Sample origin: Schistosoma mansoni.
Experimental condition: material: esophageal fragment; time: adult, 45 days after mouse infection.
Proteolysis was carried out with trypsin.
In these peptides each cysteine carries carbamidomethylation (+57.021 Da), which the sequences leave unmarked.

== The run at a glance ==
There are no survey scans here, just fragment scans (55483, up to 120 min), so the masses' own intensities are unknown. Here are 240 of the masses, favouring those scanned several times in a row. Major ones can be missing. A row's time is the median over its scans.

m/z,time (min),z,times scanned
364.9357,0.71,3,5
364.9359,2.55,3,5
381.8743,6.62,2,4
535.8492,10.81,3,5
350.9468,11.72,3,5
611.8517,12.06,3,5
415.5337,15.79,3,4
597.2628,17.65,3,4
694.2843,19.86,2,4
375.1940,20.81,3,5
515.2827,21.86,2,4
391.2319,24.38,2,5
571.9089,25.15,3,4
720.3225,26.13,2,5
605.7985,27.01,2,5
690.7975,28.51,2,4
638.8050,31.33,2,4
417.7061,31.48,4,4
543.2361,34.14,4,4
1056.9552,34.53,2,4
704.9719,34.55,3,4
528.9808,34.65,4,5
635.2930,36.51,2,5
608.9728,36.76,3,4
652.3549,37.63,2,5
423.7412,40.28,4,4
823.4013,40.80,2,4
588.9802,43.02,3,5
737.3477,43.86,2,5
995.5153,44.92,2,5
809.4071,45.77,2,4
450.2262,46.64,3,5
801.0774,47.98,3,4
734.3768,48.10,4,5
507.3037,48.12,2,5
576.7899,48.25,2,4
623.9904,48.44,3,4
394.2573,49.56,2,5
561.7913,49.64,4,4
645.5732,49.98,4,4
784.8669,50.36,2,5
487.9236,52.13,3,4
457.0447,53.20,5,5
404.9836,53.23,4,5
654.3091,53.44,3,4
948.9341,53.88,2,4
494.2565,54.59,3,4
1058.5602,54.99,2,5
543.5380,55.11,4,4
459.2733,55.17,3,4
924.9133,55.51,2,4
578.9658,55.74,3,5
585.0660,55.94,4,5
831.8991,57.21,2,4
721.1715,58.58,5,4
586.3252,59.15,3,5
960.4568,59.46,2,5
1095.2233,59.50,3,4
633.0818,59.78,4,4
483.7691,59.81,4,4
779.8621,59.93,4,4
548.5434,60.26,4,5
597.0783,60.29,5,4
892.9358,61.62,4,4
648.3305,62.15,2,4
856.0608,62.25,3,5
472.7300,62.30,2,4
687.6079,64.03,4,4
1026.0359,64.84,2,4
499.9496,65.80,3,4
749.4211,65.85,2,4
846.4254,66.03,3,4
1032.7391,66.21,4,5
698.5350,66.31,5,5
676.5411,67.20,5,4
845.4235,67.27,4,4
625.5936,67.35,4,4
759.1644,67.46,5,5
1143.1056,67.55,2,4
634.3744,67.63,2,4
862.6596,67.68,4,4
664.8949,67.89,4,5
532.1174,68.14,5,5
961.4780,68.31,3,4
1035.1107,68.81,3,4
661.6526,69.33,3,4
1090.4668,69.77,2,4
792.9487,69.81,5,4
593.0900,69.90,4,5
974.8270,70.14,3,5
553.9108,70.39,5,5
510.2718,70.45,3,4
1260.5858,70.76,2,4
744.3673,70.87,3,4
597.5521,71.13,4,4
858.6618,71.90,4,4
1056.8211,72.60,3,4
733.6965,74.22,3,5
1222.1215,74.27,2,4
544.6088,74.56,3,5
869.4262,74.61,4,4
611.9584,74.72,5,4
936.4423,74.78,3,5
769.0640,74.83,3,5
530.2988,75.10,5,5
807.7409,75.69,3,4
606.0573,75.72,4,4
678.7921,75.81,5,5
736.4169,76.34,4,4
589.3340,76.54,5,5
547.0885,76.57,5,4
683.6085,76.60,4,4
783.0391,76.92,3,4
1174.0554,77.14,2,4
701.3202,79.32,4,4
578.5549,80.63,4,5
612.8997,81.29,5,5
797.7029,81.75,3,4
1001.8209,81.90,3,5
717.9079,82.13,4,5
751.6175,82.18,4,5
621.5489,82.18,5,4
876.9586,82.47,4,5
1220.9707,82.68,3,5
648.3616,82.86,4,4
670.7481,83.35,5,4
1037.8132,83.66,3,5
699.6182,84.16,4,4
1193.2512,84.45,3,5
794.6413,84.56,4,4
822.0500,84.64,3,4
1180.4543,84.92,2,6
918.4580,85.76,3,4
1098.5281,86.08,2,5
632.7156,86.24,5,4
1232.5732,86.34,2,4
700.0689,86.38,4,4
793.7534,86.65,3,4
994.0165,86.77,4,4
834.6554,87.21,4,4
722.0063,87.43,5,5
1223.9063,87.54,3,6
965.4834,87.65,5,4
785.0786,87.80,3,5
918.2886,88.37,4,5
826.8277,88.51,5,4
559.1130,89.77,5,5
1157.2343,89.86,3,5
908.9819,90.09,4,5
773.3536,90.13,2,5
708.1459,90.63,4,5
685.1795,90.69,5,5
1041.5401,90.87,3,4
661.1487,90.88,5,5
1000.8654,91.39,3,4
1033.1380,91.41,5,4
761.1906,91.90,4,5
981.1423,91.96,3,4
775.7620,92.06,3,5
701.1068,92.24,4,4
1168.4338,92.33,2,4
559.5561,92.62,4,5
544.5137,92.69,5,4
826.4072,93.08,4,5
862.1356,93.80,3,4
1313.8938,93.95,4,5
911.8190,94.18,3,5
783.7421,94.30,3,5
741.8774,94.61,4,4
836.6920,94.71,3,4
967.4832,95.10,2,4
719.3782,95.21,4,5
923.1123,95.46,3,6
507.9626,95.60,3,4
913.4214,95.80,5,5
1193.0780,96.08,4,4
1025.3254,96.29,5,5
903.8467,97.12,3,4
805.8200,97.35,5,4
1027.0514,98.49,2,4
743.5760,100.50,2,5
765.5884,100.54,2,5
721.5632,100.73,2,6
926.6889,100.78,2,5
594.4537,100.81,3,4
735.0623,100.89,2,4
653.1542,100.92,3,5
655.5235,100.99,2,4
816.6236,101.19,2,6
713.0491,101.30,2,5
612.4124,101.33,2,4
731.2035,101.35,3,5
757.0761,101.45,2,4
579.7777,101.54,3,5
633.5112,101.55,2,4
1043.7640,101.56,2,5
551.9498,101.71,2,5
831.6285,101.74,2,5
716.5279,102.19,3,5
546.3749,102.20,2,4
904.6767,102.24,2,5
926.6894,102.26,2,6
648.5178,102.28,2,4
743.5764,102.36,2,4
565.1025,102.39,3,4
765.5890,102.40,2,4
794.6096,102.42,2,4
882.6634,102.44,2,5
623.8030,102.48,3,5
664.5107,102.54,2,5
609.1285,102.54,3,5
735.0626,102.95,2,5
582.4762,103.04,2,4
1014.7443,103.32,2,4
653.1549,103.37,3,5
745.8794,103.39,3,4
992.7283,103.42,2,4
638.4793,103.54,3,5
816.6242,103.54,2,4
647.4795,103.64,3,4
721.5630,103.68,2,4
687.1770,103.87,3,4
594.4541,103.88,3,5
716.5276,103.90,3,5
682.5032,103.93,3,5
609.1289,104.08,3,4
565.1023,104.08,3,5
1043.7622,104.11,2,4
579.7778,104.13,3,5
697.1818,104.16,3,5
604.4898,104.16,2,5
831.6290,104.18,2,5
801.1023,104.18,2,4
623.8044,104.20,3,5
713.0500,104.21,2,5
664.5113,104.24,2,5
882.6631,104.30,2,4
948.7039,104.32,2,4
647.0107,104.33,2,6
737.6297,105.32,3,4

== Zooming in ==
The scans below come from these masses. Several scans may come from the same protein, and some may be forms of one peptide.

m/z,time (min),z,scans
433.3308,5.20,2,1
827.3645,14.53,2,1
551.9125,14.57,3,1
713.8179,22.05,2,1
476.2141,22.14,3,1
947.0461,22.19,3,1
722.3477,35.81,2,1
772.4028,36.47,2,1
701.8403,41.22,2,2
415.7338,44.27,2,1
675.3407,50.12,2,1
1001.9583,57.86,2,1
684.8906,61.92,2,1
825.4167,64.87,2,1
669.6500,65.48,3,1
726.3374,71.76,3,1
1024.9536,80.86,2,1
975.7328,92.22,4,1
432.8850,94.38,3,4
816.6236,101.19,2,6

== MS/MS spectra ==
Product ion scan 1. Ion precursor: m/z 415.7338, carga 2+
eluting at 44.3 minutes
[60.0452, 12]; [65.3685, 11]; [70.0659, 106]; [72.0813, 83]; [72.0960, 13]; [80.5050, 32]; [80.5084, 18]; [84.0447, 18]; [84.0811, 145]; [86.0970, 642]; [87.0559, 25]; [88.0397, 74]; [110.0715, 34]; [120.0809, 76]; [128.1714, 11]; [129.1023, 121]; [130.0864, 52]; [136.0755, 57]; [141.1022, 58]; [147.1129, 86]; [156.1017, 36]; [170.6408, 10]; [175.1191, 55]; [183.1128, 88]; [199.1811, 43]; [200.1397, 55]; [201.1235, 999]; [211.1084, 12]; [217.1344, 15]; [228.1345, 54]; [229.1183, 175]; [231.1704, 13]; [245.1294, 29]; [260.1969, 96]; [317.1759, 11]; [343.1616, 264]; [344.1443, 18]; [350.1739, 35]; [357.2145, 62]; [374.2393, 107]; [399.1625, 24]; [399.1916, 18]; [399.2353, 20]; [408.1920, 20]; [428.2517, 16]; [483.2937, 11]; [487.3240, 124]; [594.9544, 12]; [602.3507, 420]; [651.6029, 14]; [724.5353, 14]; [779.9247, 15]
Call: DLDINIK
ID confidence: near certain, 99%
Other contenders: -
Annotated peaks:
201.1235  a2
86.0970  immonium L/I
602.3507  y5
343.1616  internal-DIN
229.1183  b2
84.0811  immonium K-NH3
487.3240  y4
129.1023  y1-H2O
374.2393  y3
260.1969  y2
147.1129  y1
88.0397  a1
357.2145  y3-NH3
200.1397  internal-IN-CO
228.1345  internal-IN
130.0864  y1-NH3
87.0559  immonium N
344.1443  b3
211.1084  b2-H2O

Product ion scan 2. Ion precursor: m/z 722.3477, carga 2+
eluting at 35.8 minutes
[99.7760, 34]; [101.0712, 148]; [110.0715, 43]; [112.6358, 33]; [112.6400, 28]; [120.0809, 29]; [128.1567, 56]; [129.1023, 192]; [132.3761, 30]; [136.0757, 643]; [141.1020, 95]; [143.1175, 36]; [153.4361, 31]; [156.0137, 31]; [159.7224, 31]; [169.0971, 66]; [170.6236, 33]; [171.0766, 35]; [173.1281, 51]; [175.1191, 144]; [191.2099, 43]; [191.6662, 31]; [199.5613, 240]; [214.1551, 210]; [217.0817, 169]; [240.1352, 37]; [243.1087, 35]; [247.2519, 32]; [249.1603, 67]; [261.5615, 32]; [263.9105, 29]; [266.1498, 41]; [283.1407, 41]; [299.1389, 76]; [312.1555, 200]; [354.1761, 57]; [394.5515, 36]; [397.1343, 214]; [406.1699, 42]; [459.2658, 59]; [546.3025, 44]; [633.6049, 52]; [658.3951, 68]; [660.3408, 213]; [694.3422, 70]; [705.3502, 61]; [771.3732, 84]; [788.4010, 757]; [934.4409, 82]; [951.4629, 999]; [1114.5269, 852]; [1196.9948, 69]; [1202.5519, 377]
Call: ESIYYQNSGNLR
ID confidence: near certain, 99%
Other contenders: -
Annotated peaks:
951.4629  y8
1114.5269  y9
788.4010  y7
136.0757  immonium Y
660.3408  y6
312.1555  b3-H2O
217.0817  b2
101.0712  immonium Q
175.1191  y1
771.3732  y7-NH3
934.4409  y8-NH3
459.2658  y4
546.3025  y5
406.1699  internal-YQN
243.1087  internal-QN

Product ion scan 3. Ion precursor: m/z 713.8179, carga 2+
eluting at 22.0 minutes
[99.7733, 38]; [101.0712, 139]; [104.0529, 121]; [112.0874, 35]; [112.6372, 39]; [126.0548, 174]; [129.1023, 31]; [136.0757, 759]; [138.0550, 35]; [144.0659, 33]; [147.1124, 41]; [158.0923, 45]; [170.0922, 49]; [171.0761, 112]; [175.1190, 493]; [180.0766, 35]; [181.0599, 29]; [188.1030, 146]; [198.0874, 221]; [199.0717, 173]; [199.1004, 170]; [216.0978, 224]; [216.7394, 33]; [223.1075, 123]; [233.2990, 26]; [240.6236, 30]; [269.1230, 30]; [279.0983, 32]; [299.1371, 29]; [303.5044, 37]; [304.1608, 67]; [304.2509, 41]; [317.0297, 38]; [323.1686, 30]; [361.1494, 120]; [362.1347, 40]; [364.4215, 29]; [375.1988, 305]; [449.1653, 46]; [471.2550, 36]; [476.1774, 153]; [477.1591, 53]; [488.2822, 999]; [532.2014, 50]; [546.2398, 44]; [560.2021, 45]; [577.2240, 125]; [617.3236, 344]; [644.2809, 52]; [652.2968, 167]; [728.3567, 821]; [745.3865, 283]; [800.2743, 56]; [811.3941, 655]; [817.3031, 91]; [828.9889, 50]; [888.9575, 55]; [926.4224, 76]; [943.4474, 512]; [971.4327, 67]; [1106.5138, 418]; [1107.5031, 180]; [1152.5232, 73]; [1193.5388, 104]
Call: (-17.03)-QSFYDEWLNNK
ID confidence: very likely, 90%
Other contenders: -
Annotated peaks:
488.2822  y4
136.0757  immonium Y
375.1988  y3
199.0717  b2
101.0712  immonium Q
171.0761  a2
147.1124  y1
471.2550  y4-NH3
129.1023  y1-H2O
181.0599  b2-H2O

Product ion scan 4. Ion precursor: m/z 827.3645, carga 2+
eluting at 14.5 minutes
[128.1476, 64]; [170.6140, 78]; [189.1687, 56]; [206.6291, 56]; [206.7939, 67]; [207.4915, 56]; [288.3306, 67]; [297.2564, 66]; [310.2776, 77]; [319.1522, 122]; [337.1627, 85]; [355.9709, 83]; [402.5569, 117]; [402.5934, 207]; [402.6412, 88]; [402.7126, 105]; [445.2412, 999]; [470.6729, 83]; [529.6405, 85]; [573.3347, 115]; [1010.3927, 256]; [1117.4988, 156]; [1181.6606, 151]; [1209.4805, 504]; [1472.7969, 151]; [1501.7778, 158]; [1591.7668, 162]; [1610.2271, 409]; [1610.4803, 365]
Call: AQHCETGCHKPGSGK
ID confidence: toss-up, 60%
Other contenders: another sequence or form [toss-up, 40%]
Annotated peaks:
445.2412  y5
1209.4805  b10
319.1522  b3-H2O
573.3347  y6
337.1627  b3

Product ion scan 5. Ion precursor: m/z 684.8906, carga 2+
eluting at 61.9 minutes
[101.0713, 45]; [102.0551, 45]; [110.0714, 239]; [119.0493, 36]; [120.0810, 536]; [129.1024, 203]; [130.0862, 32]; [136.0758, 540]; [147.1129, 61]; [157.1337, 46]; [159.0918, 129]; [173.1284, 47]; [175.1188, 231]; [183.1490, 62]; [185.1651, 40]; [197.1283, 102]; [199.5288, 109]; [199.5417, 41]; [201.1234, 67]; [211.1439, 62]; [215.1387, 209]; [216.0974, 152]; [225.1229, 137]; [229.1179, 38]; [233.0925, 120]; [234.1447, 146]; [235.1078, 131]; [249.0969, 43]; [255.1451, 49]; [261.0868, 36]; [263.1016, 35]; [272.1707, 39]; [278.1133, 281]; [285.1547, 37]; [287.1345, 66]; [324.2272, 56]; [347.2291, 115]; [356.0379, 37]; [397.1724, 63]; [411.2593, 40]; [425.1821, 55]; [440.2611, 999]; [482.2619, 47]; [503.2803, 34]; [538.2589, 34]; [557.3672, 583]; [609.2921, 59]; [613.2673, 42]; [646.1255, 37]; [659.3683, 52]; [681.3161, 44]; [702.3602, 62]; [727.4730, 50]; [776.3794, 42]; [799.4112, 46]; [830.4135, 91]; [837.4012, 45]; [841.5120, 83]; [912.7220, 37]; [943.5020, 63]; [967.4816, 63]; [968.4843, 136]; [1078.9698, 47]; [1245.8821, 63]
Call: ELGDLNGIPIISK
ID confidence: near certain, 99%
Other contenders: -
Annotated peaks:
557.3672  y5
215.1387  a2
129.1024  y1-H2O
234.1447  y2
225.1229  b2-H2O
347.2291  y3
841.5120  y8
397.1724  b4-H2O
147.1129  y1
324.2272  internal-IPI
727.4730  y7
102.0551  a1
681.3161  b7-H2O
411.2593  internal-PIIS
285.1547  internal-LNG
130.0862  y1-NH3
Likely interfering peptide: YNFLQFDPAPR, 2+, precursor 684.34. Ions: y1 175.1188, y2 272.1707, b2 278.1133, b3 425.1821, y4 440.2611, y6 702.3602, y7 830.4135, y8 943.5020

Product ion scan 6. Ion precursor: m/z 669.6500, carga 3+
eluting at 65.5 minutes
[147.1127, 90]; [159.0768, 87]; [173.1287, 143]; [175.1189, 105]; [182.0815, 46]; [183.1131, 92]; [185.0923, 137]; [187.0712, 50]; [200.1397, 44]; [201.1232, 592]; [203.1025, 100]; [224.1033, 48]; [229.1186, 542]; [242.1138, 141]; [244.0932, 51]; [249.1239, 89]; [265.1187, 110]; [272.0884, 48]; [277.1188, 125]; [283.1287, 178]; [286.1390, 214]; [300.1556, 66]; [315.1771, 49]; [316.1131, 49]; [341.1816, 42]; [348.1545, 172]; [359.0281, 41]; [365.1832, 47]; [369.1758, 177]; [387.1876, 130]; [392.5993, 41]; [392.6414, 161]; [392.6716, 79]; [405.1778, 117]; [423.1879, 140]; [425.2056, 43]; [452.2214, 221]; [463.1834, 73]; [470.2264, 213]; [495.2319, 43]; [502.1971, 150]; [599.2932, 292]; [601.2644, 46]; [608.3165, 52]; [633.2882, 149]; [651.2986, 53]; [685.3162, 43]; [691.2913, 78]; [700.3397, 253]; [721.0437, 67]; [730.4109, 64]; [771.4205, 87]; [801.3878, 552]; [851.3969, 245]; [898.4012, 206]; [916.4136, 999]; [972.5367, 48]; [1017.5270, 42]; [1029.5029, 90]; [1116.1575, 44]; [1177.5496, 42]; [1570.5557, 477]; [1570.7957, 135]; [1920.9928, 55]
Call: VEFEGELSSIDTTFNYR
ID confidence: near certain, 99%
Other contenders: -
Annotated peaks:
916.4136  y7
201.1232  a2
801.3878  y6
229.1186  b2
599.2932  y4
700.3397  y5
452.2214  y3
898.4012  y7-H2O
185.0923  internal-TT-H2O
387.1876  internal-GELS
277.1188  internal-EF
175.1189  y1
203.1025  internal-TT
1029.5029  y8
249.1239  internal-TF
159.0768  internal-EG-CO
691.2913  b6
463.1834  internal-EFEG
300.1556  internal-GEL
187.0712  internal-EG
316.1131  internal-EGE

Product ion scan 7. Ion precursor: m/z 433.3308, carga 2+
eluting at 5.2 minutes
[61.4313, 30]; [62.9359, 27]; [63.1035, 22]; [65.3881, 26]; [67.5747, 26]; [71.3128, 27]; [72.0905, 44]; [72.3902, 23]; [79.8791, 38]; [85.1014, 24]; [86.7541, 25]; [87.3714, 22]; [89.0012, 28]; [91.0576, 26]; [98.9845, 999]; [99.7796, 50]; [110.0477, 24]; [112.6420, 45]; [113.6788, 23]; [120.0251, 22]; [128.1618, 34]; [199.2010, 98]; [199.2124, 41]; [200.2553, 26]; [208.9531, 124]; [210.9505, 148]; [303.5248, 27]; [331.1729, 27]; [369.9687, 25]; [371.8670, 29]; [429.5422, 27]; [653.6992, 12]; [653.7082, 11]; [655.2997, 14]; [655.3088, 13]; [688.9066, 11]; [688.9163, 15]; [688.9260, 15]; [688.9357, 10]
Call: no confident match

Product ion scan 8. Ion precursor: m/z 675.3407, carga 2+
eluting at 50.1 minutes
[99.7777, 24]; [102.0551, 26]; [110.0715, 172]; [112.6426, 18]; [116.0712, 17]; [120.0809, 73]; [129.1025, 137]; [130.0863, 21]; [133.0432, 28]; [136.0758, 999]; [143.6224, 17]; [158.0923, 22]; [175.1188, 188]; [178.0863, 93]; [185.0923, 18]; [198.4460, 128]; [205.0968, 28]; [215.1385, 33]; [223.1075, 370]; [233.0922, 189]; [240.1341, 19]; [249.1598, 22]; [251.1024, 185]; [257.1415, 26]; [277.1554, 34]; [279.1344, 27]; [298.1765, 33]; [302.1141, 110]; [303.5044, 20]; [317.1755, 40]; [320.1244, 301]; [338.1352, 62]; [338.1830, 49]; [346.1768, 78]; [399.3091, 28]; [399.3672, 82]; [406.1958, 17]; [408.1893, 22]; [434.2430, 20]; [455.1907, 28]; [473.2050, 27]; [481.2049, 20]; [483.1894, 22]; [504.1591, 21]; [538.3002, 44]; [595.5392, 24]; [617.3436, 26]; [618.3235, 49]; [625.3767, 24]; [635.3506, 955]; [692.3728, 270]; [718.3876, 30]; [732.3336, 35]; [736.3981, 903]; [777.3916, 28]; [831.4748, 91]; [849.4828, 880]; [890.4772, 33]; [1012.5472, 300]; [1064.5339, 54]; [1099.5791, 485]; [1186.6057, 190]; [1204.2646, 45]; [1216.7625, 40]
Call: YSSYLTPSLYR
ID confidence: near certain, 99%
Other contenders: -
Annotated peaks:
136.0758  immonium Y
635.3506  y5
736.3981  y6
849.4828  y7
1099.5791  y9
223.1075  a2
320.1244  b3-H2O
1012.5472  y8
1186.6057  y10
233.0922  b2-H2O
175.1188  y1
251.1024  b2
831.4748  y7-H2O
338.1352  b3
338.1830  y2
618.3235  y5-NH3
538.3002  y4
277.1554  internal-YL
298.1765  internal-PSL
215.1385  internal-LT
718.3876  y6-H2O
617.3436  y5-H2O
483.1894  b4-H2O
158.0923  y1-NH3
249.1598  internal-YL-CO
434.2430  y3-NH3
185.0923  internal-PS

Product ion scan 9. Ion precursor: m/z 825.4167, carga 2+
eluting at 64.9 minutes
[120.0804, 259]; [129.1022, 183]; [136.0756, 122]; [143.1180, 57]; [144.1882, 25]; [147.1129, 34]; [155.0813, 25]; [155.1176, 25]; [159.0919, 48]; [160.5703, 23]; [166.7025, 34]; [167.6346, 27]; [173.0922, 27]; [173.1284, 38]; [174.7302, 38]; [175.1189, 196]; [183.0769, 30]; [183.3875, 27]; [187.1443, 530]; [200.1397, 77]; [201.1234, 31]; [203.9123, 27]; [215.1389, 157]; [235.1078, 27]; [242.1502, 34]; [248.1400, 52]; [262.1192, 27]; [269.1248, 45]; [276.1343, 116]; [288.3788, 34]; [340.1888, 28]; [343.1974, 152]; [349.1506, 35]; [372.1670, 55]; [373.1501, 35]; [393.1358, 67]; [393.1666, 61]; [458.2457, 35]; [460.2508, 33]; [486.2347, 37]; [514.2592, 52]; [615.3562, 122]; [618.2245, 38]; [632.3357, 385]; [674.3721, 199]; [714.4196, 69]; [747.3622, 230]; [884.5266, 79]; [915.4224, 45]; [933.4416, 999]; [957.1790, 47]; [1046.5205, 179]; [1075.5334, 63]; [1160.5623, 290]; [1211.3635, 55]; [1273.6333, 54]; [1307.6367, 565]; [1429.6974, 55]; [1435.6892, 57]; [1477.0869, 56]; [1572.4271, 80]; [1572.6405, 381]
Call: TIQFNIWDTAGVER
ID confidence: near certain, 99%
Other contenders: -
Annotated peaks:
933.4416  y8
1307.6367  y11
187.1443  a2
632.3357  y6
1160.5623  y10
120.0804  immonium F
747.3622  y7
175.1189  y1
1046.5205  y9
215.1389  b2
343.1974  b3
276.1343  internal-QF
1435.6892  y12
514.2592  y5-NH3
248.1400  internal-QF-CO
159.0919  immonium W
915.4224  y8-H2O
242.1502  internal-IQ
460.2508  y4
262.1192  internal-FN
173.0922  internal-TA
155.0813  internal-TA-H2O

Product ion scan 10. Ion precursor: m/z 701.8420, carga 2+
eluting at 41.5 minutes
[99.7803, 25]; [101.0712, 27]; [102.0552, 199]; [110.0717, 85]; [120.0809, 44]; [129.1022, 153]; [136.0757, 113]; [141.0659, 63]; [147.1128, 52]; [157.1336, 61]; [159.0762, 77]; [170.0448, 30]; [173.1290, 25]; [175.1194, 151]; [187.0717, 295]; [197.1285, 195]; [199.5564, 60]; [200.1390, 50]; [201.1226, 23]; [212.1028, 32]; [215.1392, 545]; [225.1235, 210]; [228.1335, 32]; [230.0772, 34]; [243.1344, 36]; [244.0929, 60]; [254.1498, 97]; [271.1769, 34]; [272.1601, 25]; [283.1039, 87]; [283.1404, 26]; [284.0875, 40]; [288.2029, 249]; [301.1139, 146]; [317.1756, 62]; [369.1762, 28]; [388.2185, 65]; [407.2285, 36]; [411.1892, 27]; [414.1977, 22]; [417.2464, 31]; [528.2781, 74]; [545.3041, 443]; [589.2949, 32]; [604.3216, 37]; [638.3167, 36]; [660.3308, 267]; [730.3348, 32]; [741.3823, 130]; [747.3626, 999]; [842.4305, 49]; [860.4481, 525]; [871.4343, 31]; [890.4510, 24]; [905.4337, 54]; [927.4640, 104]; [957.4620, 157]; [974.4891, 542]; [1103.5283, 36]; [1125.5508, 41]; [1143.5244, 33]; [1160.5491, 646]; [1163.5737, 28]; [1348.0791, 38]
Call: ELGENLSDQELR
ID confidence: near certain, 99%
Other contenders: -
Annotated peaks:
747.3626  y6
1160.5491  y10
215.1392  a2
974.4891  y8
860.4481  y7
545.3041  y4
187.0717  internal-GE
660.3308  y5
288.2029  y2
225.1235  b2-H2O
102.0552  a1
957.4620  y8-NH3
175.1194  y1
301.1139  internal-GEN
283.1039  internal-GEN-H2O
159.0762  internal-GE-CO
528.2781  y4-NH3
244.0929  internal-EN
200.1390  internal-NL-CO
842.4305  y7-H2O
1103.5283  y9
243.1344  b2
638.3167  b6-H2O
271.1769  y2-NH3
1143.5244  y10-NH3
730.3348  y6-NH3
228.1335  internal-NL
417.2464  y3
411.1892  b4-H2O
101.0712  immonium Q
272.1601  a3
173.1290  internal-LS-CO
201.1226  internal-LS
414.1977  internal-LGEN

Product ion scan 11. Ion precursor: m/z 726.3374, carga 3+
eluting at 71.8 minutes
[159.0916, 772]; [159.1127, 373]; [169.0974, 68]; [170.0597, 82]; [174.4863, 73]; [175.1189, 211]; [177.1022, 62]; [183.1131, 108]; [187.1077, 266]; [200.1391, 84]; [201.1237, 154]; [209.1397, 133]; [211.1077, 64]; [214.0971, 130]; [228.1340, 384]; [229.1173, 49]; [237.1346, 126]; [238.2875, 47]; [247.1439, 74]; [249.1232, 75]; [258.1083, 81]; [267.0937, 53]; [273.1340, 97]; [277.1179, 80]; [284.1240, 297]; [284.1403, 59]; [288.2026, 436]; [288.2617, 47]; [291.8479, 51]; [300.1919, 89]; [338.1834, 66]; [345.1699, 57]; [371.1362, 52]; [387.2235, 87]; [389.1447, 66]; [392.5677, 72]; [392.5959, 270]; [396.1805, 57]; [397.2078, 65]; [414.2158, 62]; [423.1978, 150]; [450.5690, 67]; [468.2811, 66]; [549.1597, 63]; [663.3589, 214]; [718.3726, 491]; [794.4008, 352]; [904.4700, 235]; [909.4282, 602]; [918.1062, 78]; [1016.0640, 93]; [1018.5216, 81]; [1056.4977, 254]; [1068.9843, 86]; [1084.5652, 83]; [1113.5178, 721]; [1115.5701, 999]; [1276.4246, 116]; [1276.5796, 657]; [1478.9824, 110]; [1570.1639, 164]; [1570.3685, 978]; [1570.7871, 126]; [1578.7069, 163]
Call: INWWDSVYGFDMSCIRK
ID confidence: near certain, 99%
Other contenders: -
Annotated peaks:
159.0916  immonium W
1113.5178  y9
1276.5796  y10
909.4282  y7
228.1340  b2
794.4008  y6
1056.4977  y8
663.3589  y5
200.1391  a2
389.1447  internal-WDS
211.1077  b2-NH3
414.2158  b3
371.1362  internal-WDS-H2O

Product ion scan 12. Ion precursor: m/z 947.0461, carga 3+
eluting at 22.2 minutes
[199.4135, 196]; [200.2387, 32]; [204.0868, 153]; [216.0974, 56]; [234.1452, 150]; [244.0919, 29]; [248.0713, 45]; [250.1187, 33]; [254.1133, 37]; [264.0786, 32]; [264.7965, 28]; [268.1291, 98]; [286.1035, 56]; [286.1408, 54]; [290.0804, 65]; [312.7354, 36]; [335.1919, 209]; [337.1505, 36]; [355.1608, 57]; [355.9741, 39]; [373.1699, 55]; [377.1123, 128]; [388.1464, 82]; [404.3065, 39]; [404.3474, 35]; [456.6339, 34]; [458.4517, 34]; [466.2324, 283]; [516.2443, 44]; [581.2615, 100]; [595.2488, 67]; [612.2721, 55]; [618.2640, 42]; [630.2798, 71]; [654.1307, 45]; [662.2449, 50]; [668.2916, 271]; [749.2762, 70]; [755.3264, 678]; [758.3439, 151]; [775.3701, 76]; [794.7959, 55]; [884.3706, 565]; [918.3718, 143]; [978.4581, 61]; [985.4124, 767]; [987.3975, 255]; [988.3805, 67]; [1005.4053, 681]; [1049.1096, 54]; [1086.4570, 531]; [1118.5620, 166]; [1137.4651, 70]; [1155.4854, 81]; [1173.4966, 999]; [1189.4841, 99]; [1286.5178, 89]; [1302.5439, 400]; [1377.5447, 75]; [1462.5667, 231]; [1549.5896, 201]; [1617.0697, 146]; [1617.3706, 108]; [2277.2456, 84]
Call: SGAGDKNQCSPSTSCESTTESSDMTSK
ID confidence: near certain, 99%
Other contenders: -
Annotated peaks:
1173.4966  y11
985.4124  y9
1005.4053  b10
755.3264  y7
884.3706  y8
1086.4570  y10
1302.5439  y12
466.2324  y4
668.2916  y6
987.3975  b10-H2O
1462.5667  y13
335.1919  y3
1549.5896  y14
758.3439  b8
234.1452  y2
918.3718  b9
377.1123  internal-SCE
581.2615  y5
1189.4841  b12
268.1291  internal-PST-H2O
388.1464  b5
1155.4854  y11-H2O
630.2798  b7
595.2488  b12 2+
988.3805  b10-NH3
290.0804  internal-CE
216.0974  b3
373.1699  internal-SPST
612.2721  b7-H2O
286.1408  internal-PST
662.2449  internal-PSTSCE
248.0713  internal-CS
516.2443  b6
244.0919  internal-AGD

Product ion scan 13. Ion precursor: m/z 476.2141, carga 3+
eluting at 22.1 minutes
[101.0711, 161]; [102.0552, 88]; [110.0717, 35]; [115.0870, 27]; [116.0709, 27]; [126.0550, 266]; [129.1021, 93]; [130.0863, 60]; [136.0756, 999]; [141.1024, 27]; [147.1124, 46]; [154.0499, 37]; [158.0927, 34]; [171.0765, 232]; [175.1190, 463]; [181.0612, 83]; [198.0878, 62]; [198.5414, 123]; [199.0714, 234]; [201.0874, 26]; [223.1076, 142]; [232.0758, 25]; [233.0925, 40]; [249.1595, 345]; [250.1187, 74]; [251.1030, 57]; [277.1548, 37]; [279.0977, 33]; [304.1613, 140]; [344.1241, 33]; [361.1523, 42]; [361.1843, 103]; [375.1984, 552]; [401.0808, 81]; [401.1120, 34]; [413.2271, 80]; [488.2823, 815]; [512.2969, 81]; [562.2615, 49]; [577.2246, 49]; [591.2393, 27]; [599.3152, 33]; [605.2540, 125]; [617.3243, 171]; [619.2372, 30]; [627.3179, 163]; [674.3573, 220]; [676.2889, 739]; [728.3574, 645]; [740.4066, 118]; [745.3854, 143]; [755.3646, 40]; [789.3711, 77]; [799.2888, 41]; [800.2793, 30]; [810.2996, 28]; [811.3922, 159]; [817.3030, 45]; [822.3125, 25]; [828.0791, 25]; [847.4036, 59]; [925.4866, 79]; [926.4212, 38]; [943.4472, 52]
Same neutral mass as scan 3, in a different charge state and at about the same time. Recurring here: that scan's b2, y1, y3 and y4.
Call: (-17.03)-QSFYDEWLNNK
ID confidence: near certain, 98%
Other contenders: -
Annotated peaks:
136.0756  immonium Y
488.2823  y4
375.1984  y3
199.0714  b2
171.0765  a2
674.3573  y5
101.0711  immonium Q
129.1021  y1-H2O
102.0552  immonium E
181.0612  b2-H2O
130.0863  y1-NH3
147.1124  y1
Likely interfering peptide: YIAEDADR, 2+, precursor 476.72. Ions: y1 175.1190, b2 277.1548, y3 361.1843, y5 605.2540, y6 676.2889, y7 789.3711

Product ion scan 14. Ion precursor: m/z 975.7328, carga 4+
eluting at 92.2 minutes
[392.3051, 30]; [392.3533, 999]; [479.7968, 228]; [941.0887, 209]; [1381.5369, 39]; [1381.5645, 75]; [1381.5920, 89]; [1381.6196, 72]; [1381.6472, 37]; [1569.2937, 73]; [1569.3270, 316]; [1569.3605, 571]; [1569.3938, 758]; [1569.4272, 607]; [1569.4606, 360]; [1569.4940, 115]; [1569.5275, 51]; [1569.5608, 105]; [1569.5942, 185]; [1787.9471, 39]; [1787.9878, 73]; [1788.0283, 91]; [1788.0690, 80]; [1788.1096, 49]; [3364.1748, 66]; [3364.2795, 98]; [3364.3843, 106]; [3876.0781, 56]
Call: unidentified

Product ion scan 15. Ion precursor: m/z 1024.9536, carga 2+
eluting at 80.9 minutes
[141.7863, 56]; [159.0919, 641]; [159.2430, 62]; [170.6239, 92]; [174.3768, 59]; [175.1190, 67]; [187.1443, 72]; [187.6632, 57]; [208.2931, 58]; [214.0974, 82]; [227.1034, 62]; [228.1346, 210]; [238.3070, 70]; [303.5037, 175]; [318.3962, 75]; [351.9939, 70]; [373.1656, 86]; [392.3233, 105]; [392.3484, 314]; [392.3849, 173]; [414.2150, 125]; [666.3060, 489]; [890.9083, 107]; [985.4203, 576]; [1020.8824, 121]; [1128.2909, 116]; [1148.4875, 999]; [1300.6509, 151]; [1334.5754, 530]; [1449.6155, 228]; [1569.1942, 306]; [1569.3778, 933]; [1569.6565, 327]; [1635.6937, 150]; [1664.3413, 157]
Compared with scan 11, the neutral mass is about 128.10 Da lighter. Recurring here: that scan's b2 and b3. Moved by the same mass: scan 11's y6 to 666.3060 (y5 here), y9 to 985.4203 (y8 here), y10 to 1148.4875 (y9 here).
Call: INWWDSVYGFDMSCIR
ID confidence: near certain, 99%
Other contenders: -
Annotated peaks:
1148.4875  y9
159.0919  immonium W
985.4203  y8
1334.5754  y11
666.3060  y5
1449.6155  y12
228.1346  b2
1635.6937  y13
414.2150  b3
373.1656  internal-WW
175.1190  y1

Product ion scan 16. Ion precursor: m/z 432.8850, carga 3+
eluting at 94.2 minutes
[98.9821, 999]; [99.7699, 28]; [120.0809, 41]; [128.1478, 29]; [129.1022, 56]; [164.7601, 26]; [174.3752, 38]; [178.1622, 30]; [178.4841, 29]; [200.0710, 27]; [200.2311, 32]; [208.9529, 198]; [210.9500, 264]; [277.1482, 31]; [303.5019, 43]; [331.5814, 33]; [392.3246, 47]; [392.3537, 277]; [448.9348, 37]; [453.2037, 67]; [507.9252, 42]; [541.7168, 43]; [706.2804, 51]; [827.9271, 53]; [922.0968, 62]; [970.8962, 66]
Call: no confident match

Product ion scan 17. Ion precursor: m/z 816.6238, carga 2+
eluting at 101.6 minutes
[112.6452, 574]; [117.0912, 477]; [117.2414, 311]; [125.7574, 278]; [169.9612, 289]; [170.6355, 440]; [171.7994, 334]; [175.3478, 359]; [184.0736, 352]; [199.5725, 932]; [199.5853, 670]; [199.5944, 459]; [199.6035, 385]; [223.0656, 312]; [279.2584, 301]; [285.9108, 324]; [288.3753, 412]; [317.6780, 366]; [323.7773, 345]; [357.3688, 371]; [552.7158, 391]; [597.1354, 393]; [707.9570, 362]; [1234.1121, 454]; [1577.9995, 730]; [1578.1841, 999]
Call: none found

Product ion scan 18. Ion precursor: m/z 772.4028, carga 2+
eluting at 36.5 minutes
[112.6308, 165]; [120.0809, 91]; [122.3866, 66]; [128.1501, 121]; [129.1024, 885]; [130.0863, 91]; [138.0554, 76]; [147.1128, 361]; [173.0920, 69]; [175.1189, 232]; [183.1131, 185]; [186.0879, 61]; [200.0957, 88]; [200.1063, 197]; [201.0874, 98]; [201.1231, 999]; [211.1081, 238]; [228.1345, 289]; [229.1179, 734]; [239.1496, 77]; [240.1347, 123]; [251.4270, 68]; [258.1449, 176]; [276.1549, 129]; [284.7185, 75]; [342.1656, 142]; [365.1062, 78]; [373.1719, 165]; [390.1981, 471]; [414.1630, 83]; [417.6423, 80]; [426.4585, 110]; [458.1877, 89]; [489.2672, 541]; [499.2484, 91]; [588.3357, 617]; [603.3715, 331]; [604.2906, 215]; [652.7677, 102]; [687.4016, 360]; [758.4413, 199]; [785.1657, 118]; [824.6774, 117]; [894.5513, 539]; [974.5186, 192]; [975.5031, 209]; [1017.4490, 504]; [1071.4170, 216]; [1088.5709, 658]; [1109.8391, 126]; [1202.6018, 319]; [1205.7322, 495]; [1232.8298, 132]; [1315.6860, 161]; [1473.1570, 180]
Call: EVINNSEAVVVNEK
ID confidence: near certain, 99%
Other contenders: -
Annotated peaks:
201.1231  a2
129.1024  y1-H2O
229.1179  b2
588.3357  y5
489.2672  y4
390.1981  y3
147.1128  y1
687.4016  y6
1202.6018  y11
228.1345  internal-IN
211.1081  b2-H2O
758.4413  y7
974.5186  y9
258.1449  y2-H2O
373.1719  y3-NH3
1315.6860  y12
276.1549  y2
201.0874  internal-EA
130.0863  y1-NH3
173.0920  internal-EA-CO

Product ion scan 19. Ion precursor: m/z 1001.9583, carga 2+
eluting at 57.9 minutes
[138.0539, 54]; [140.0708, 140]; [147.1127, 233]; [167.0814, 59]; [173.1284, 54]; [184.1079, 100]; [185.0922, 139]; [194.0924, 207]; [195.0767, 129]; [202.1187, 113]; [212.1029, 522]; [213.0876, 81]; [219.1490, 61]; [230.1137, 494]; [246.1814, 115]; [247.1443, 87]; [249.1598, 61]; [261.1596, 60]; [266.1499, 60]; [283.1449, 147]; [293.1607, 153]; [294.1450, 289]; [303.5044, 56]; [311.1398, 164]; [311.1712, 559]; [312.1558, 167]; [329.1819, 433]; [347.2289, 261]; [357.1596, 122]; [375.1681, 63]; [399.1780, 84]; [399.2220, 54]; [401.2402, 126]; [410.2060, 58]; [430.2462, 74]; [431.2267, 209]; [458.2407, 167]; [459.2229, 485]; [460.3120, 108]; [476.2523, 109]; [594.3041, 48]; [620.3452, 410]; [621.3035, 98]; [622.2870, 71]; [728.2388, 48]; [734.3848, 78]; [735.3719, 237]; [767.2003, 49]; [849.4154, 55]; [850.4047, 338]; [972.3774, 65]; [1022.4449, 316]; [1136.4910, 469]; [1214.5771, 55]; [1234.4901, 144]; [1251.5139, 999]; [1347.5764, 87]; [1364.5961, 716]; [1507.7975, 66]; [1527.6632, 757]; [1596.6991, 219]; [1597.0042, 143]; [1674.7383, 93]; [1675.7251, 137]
Call: QTVFYLDNGDDDCLTVK
ID confidence: near certain, 99%
Other contenders: -
Annotated peaks:
1251.5139  y11
1527.6632  y13
1364.5961  y12
311.1712  b3-H2O
212.1029  b2-H2O
230.1137  b2
459.2229  b4-NH3
1136.4910  y10
329.1819  b3
620.3452  y5
850.4047  y7
1022.4449  y9
347.2289  y3
735.3719  y6
147.1127  y1
458.2407  b4-H2O
312.1558  b3-NH3
311.1398  internal-FY
283.1449  internal-FY-CO
1234.4901  y11-NH3
357.1596  internal-CLT-H2O
246.1814  y2
202.1187  a2
476.2523  b4
460.3120  y4
621.3035  b5-H2O
1674.7383  y14
1347.5764  y12-NH3
247.1443  internal-VF
213.0876  b2-NH3
734.3848  b6-H2O
622.2870  b5-NH3
375.1681  internal-CLT
219.1490  internal-VF-CO
410.2060  internal-VFY
849.4154  b7-H2O

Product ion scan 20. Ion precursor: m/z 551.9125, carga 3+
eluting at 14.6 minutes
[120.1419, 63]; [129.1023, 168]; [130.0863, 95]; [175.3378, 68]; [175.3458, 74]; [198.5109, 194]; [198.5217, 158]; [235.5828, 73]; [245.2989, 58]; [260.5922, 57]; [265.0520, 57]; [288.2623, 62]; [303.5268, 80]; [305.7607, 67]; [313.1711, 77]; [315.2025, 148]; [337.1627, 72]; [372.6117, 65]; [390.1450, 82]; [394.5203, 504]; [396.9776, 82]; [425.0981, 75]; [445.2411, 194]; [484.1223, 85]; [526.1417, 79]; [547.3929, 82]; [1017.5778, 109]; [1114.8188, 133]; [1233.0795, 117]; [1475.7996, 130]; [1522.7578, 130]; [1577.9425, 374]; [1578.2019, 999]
Call: AQHCETGCHKPGSGK
ID confidence: toss-up, 60%
Other contenders: another sequence or form [toss-up, 40%]
Annotated peaks:
445.2411  y5
129.1023  y1-H2O
130.0863  y1-NH3
337.1627  b3

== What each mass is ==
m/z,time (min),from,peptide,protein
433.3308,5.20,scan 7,unknown,-
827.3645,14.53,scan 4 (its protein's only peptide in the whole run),AQHCETGCHKPGSGK (uncertain),"Tes115 (A0A5K4F8E5), if the peptide is right (rests on one peptide)"
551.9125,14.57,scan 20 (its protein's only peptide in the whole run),AQHCETGCHKPGSGK (uncertain),"Tes115 (A0A5K4F8E5), if the peptide is right (rests on one peptide)"
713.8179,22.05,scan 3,(-17.03)-QSFYDEWLNNK,M28B
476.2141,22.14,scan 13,(-17.03)-QSFYDEWLNNK,M28B
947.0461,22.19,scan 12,SGAGDKNQCSPSTSCESTTESSDMTSK,PRMT1
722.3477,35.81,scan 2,ESIYYQNSGNLR,Protein kinase (G4VPT2)
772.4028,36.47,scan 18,EVINNSEAVVVNEK,Protein kinase (G4VPT2)
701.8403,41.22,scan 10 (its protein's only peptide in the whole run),ELGENLSDQELR,Putative centrin (G4V6T9) (rests on one peptide)
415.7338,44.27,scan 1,DLDINIK,PRMT1
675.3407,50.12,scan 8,YSSYLTPSLYR,"Rab-18, putative (A0A3Q0KSJ8)"
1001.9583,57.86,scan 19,QTVFYLDNGDDDCLTVK,PRMT1
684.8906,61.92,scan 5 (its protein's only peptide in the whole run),ELGDLNGIPIISK,"Isochorismatase family protein, putative (G4LYG9) (rests on one peptide)"
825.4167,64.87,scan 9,TIQFNIWDTAGVER,"Rab-18, putative (A0A3Q0KSJ8)"
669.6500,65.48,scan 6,VEFEGELSSIDTTFNYR,PRMT1
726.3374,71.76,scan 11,INWWDSVYGFDMSCIRK,PRMT1
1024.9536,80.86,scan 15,INWWDSVYGFDMSCIR,PRMT1
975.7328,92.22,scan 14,unknown,-
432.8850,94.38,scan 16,unknown,-
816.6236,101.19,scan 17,unknown,-

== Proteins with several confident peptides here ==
- Scans 1, 6, 11, 12, 15 and 19: 6 peptides of type I protein arginine methyltransferase (PRMT1, Q4PLC2). These scans cover residues 5-31, 196-212, 298-314 and 334-357 of its 359 residues.
- Scans 2 and 18: 2 peptides of Protein kinase (G4VPT2). These scans cover residues 191-202 and 622-635 of its 1227 residues.
- Scans 8 and 9: 2 peptides of Rab-18, putative (A0A3Q0KSJ8). These scans cover residues 56-80 of its 204 residues.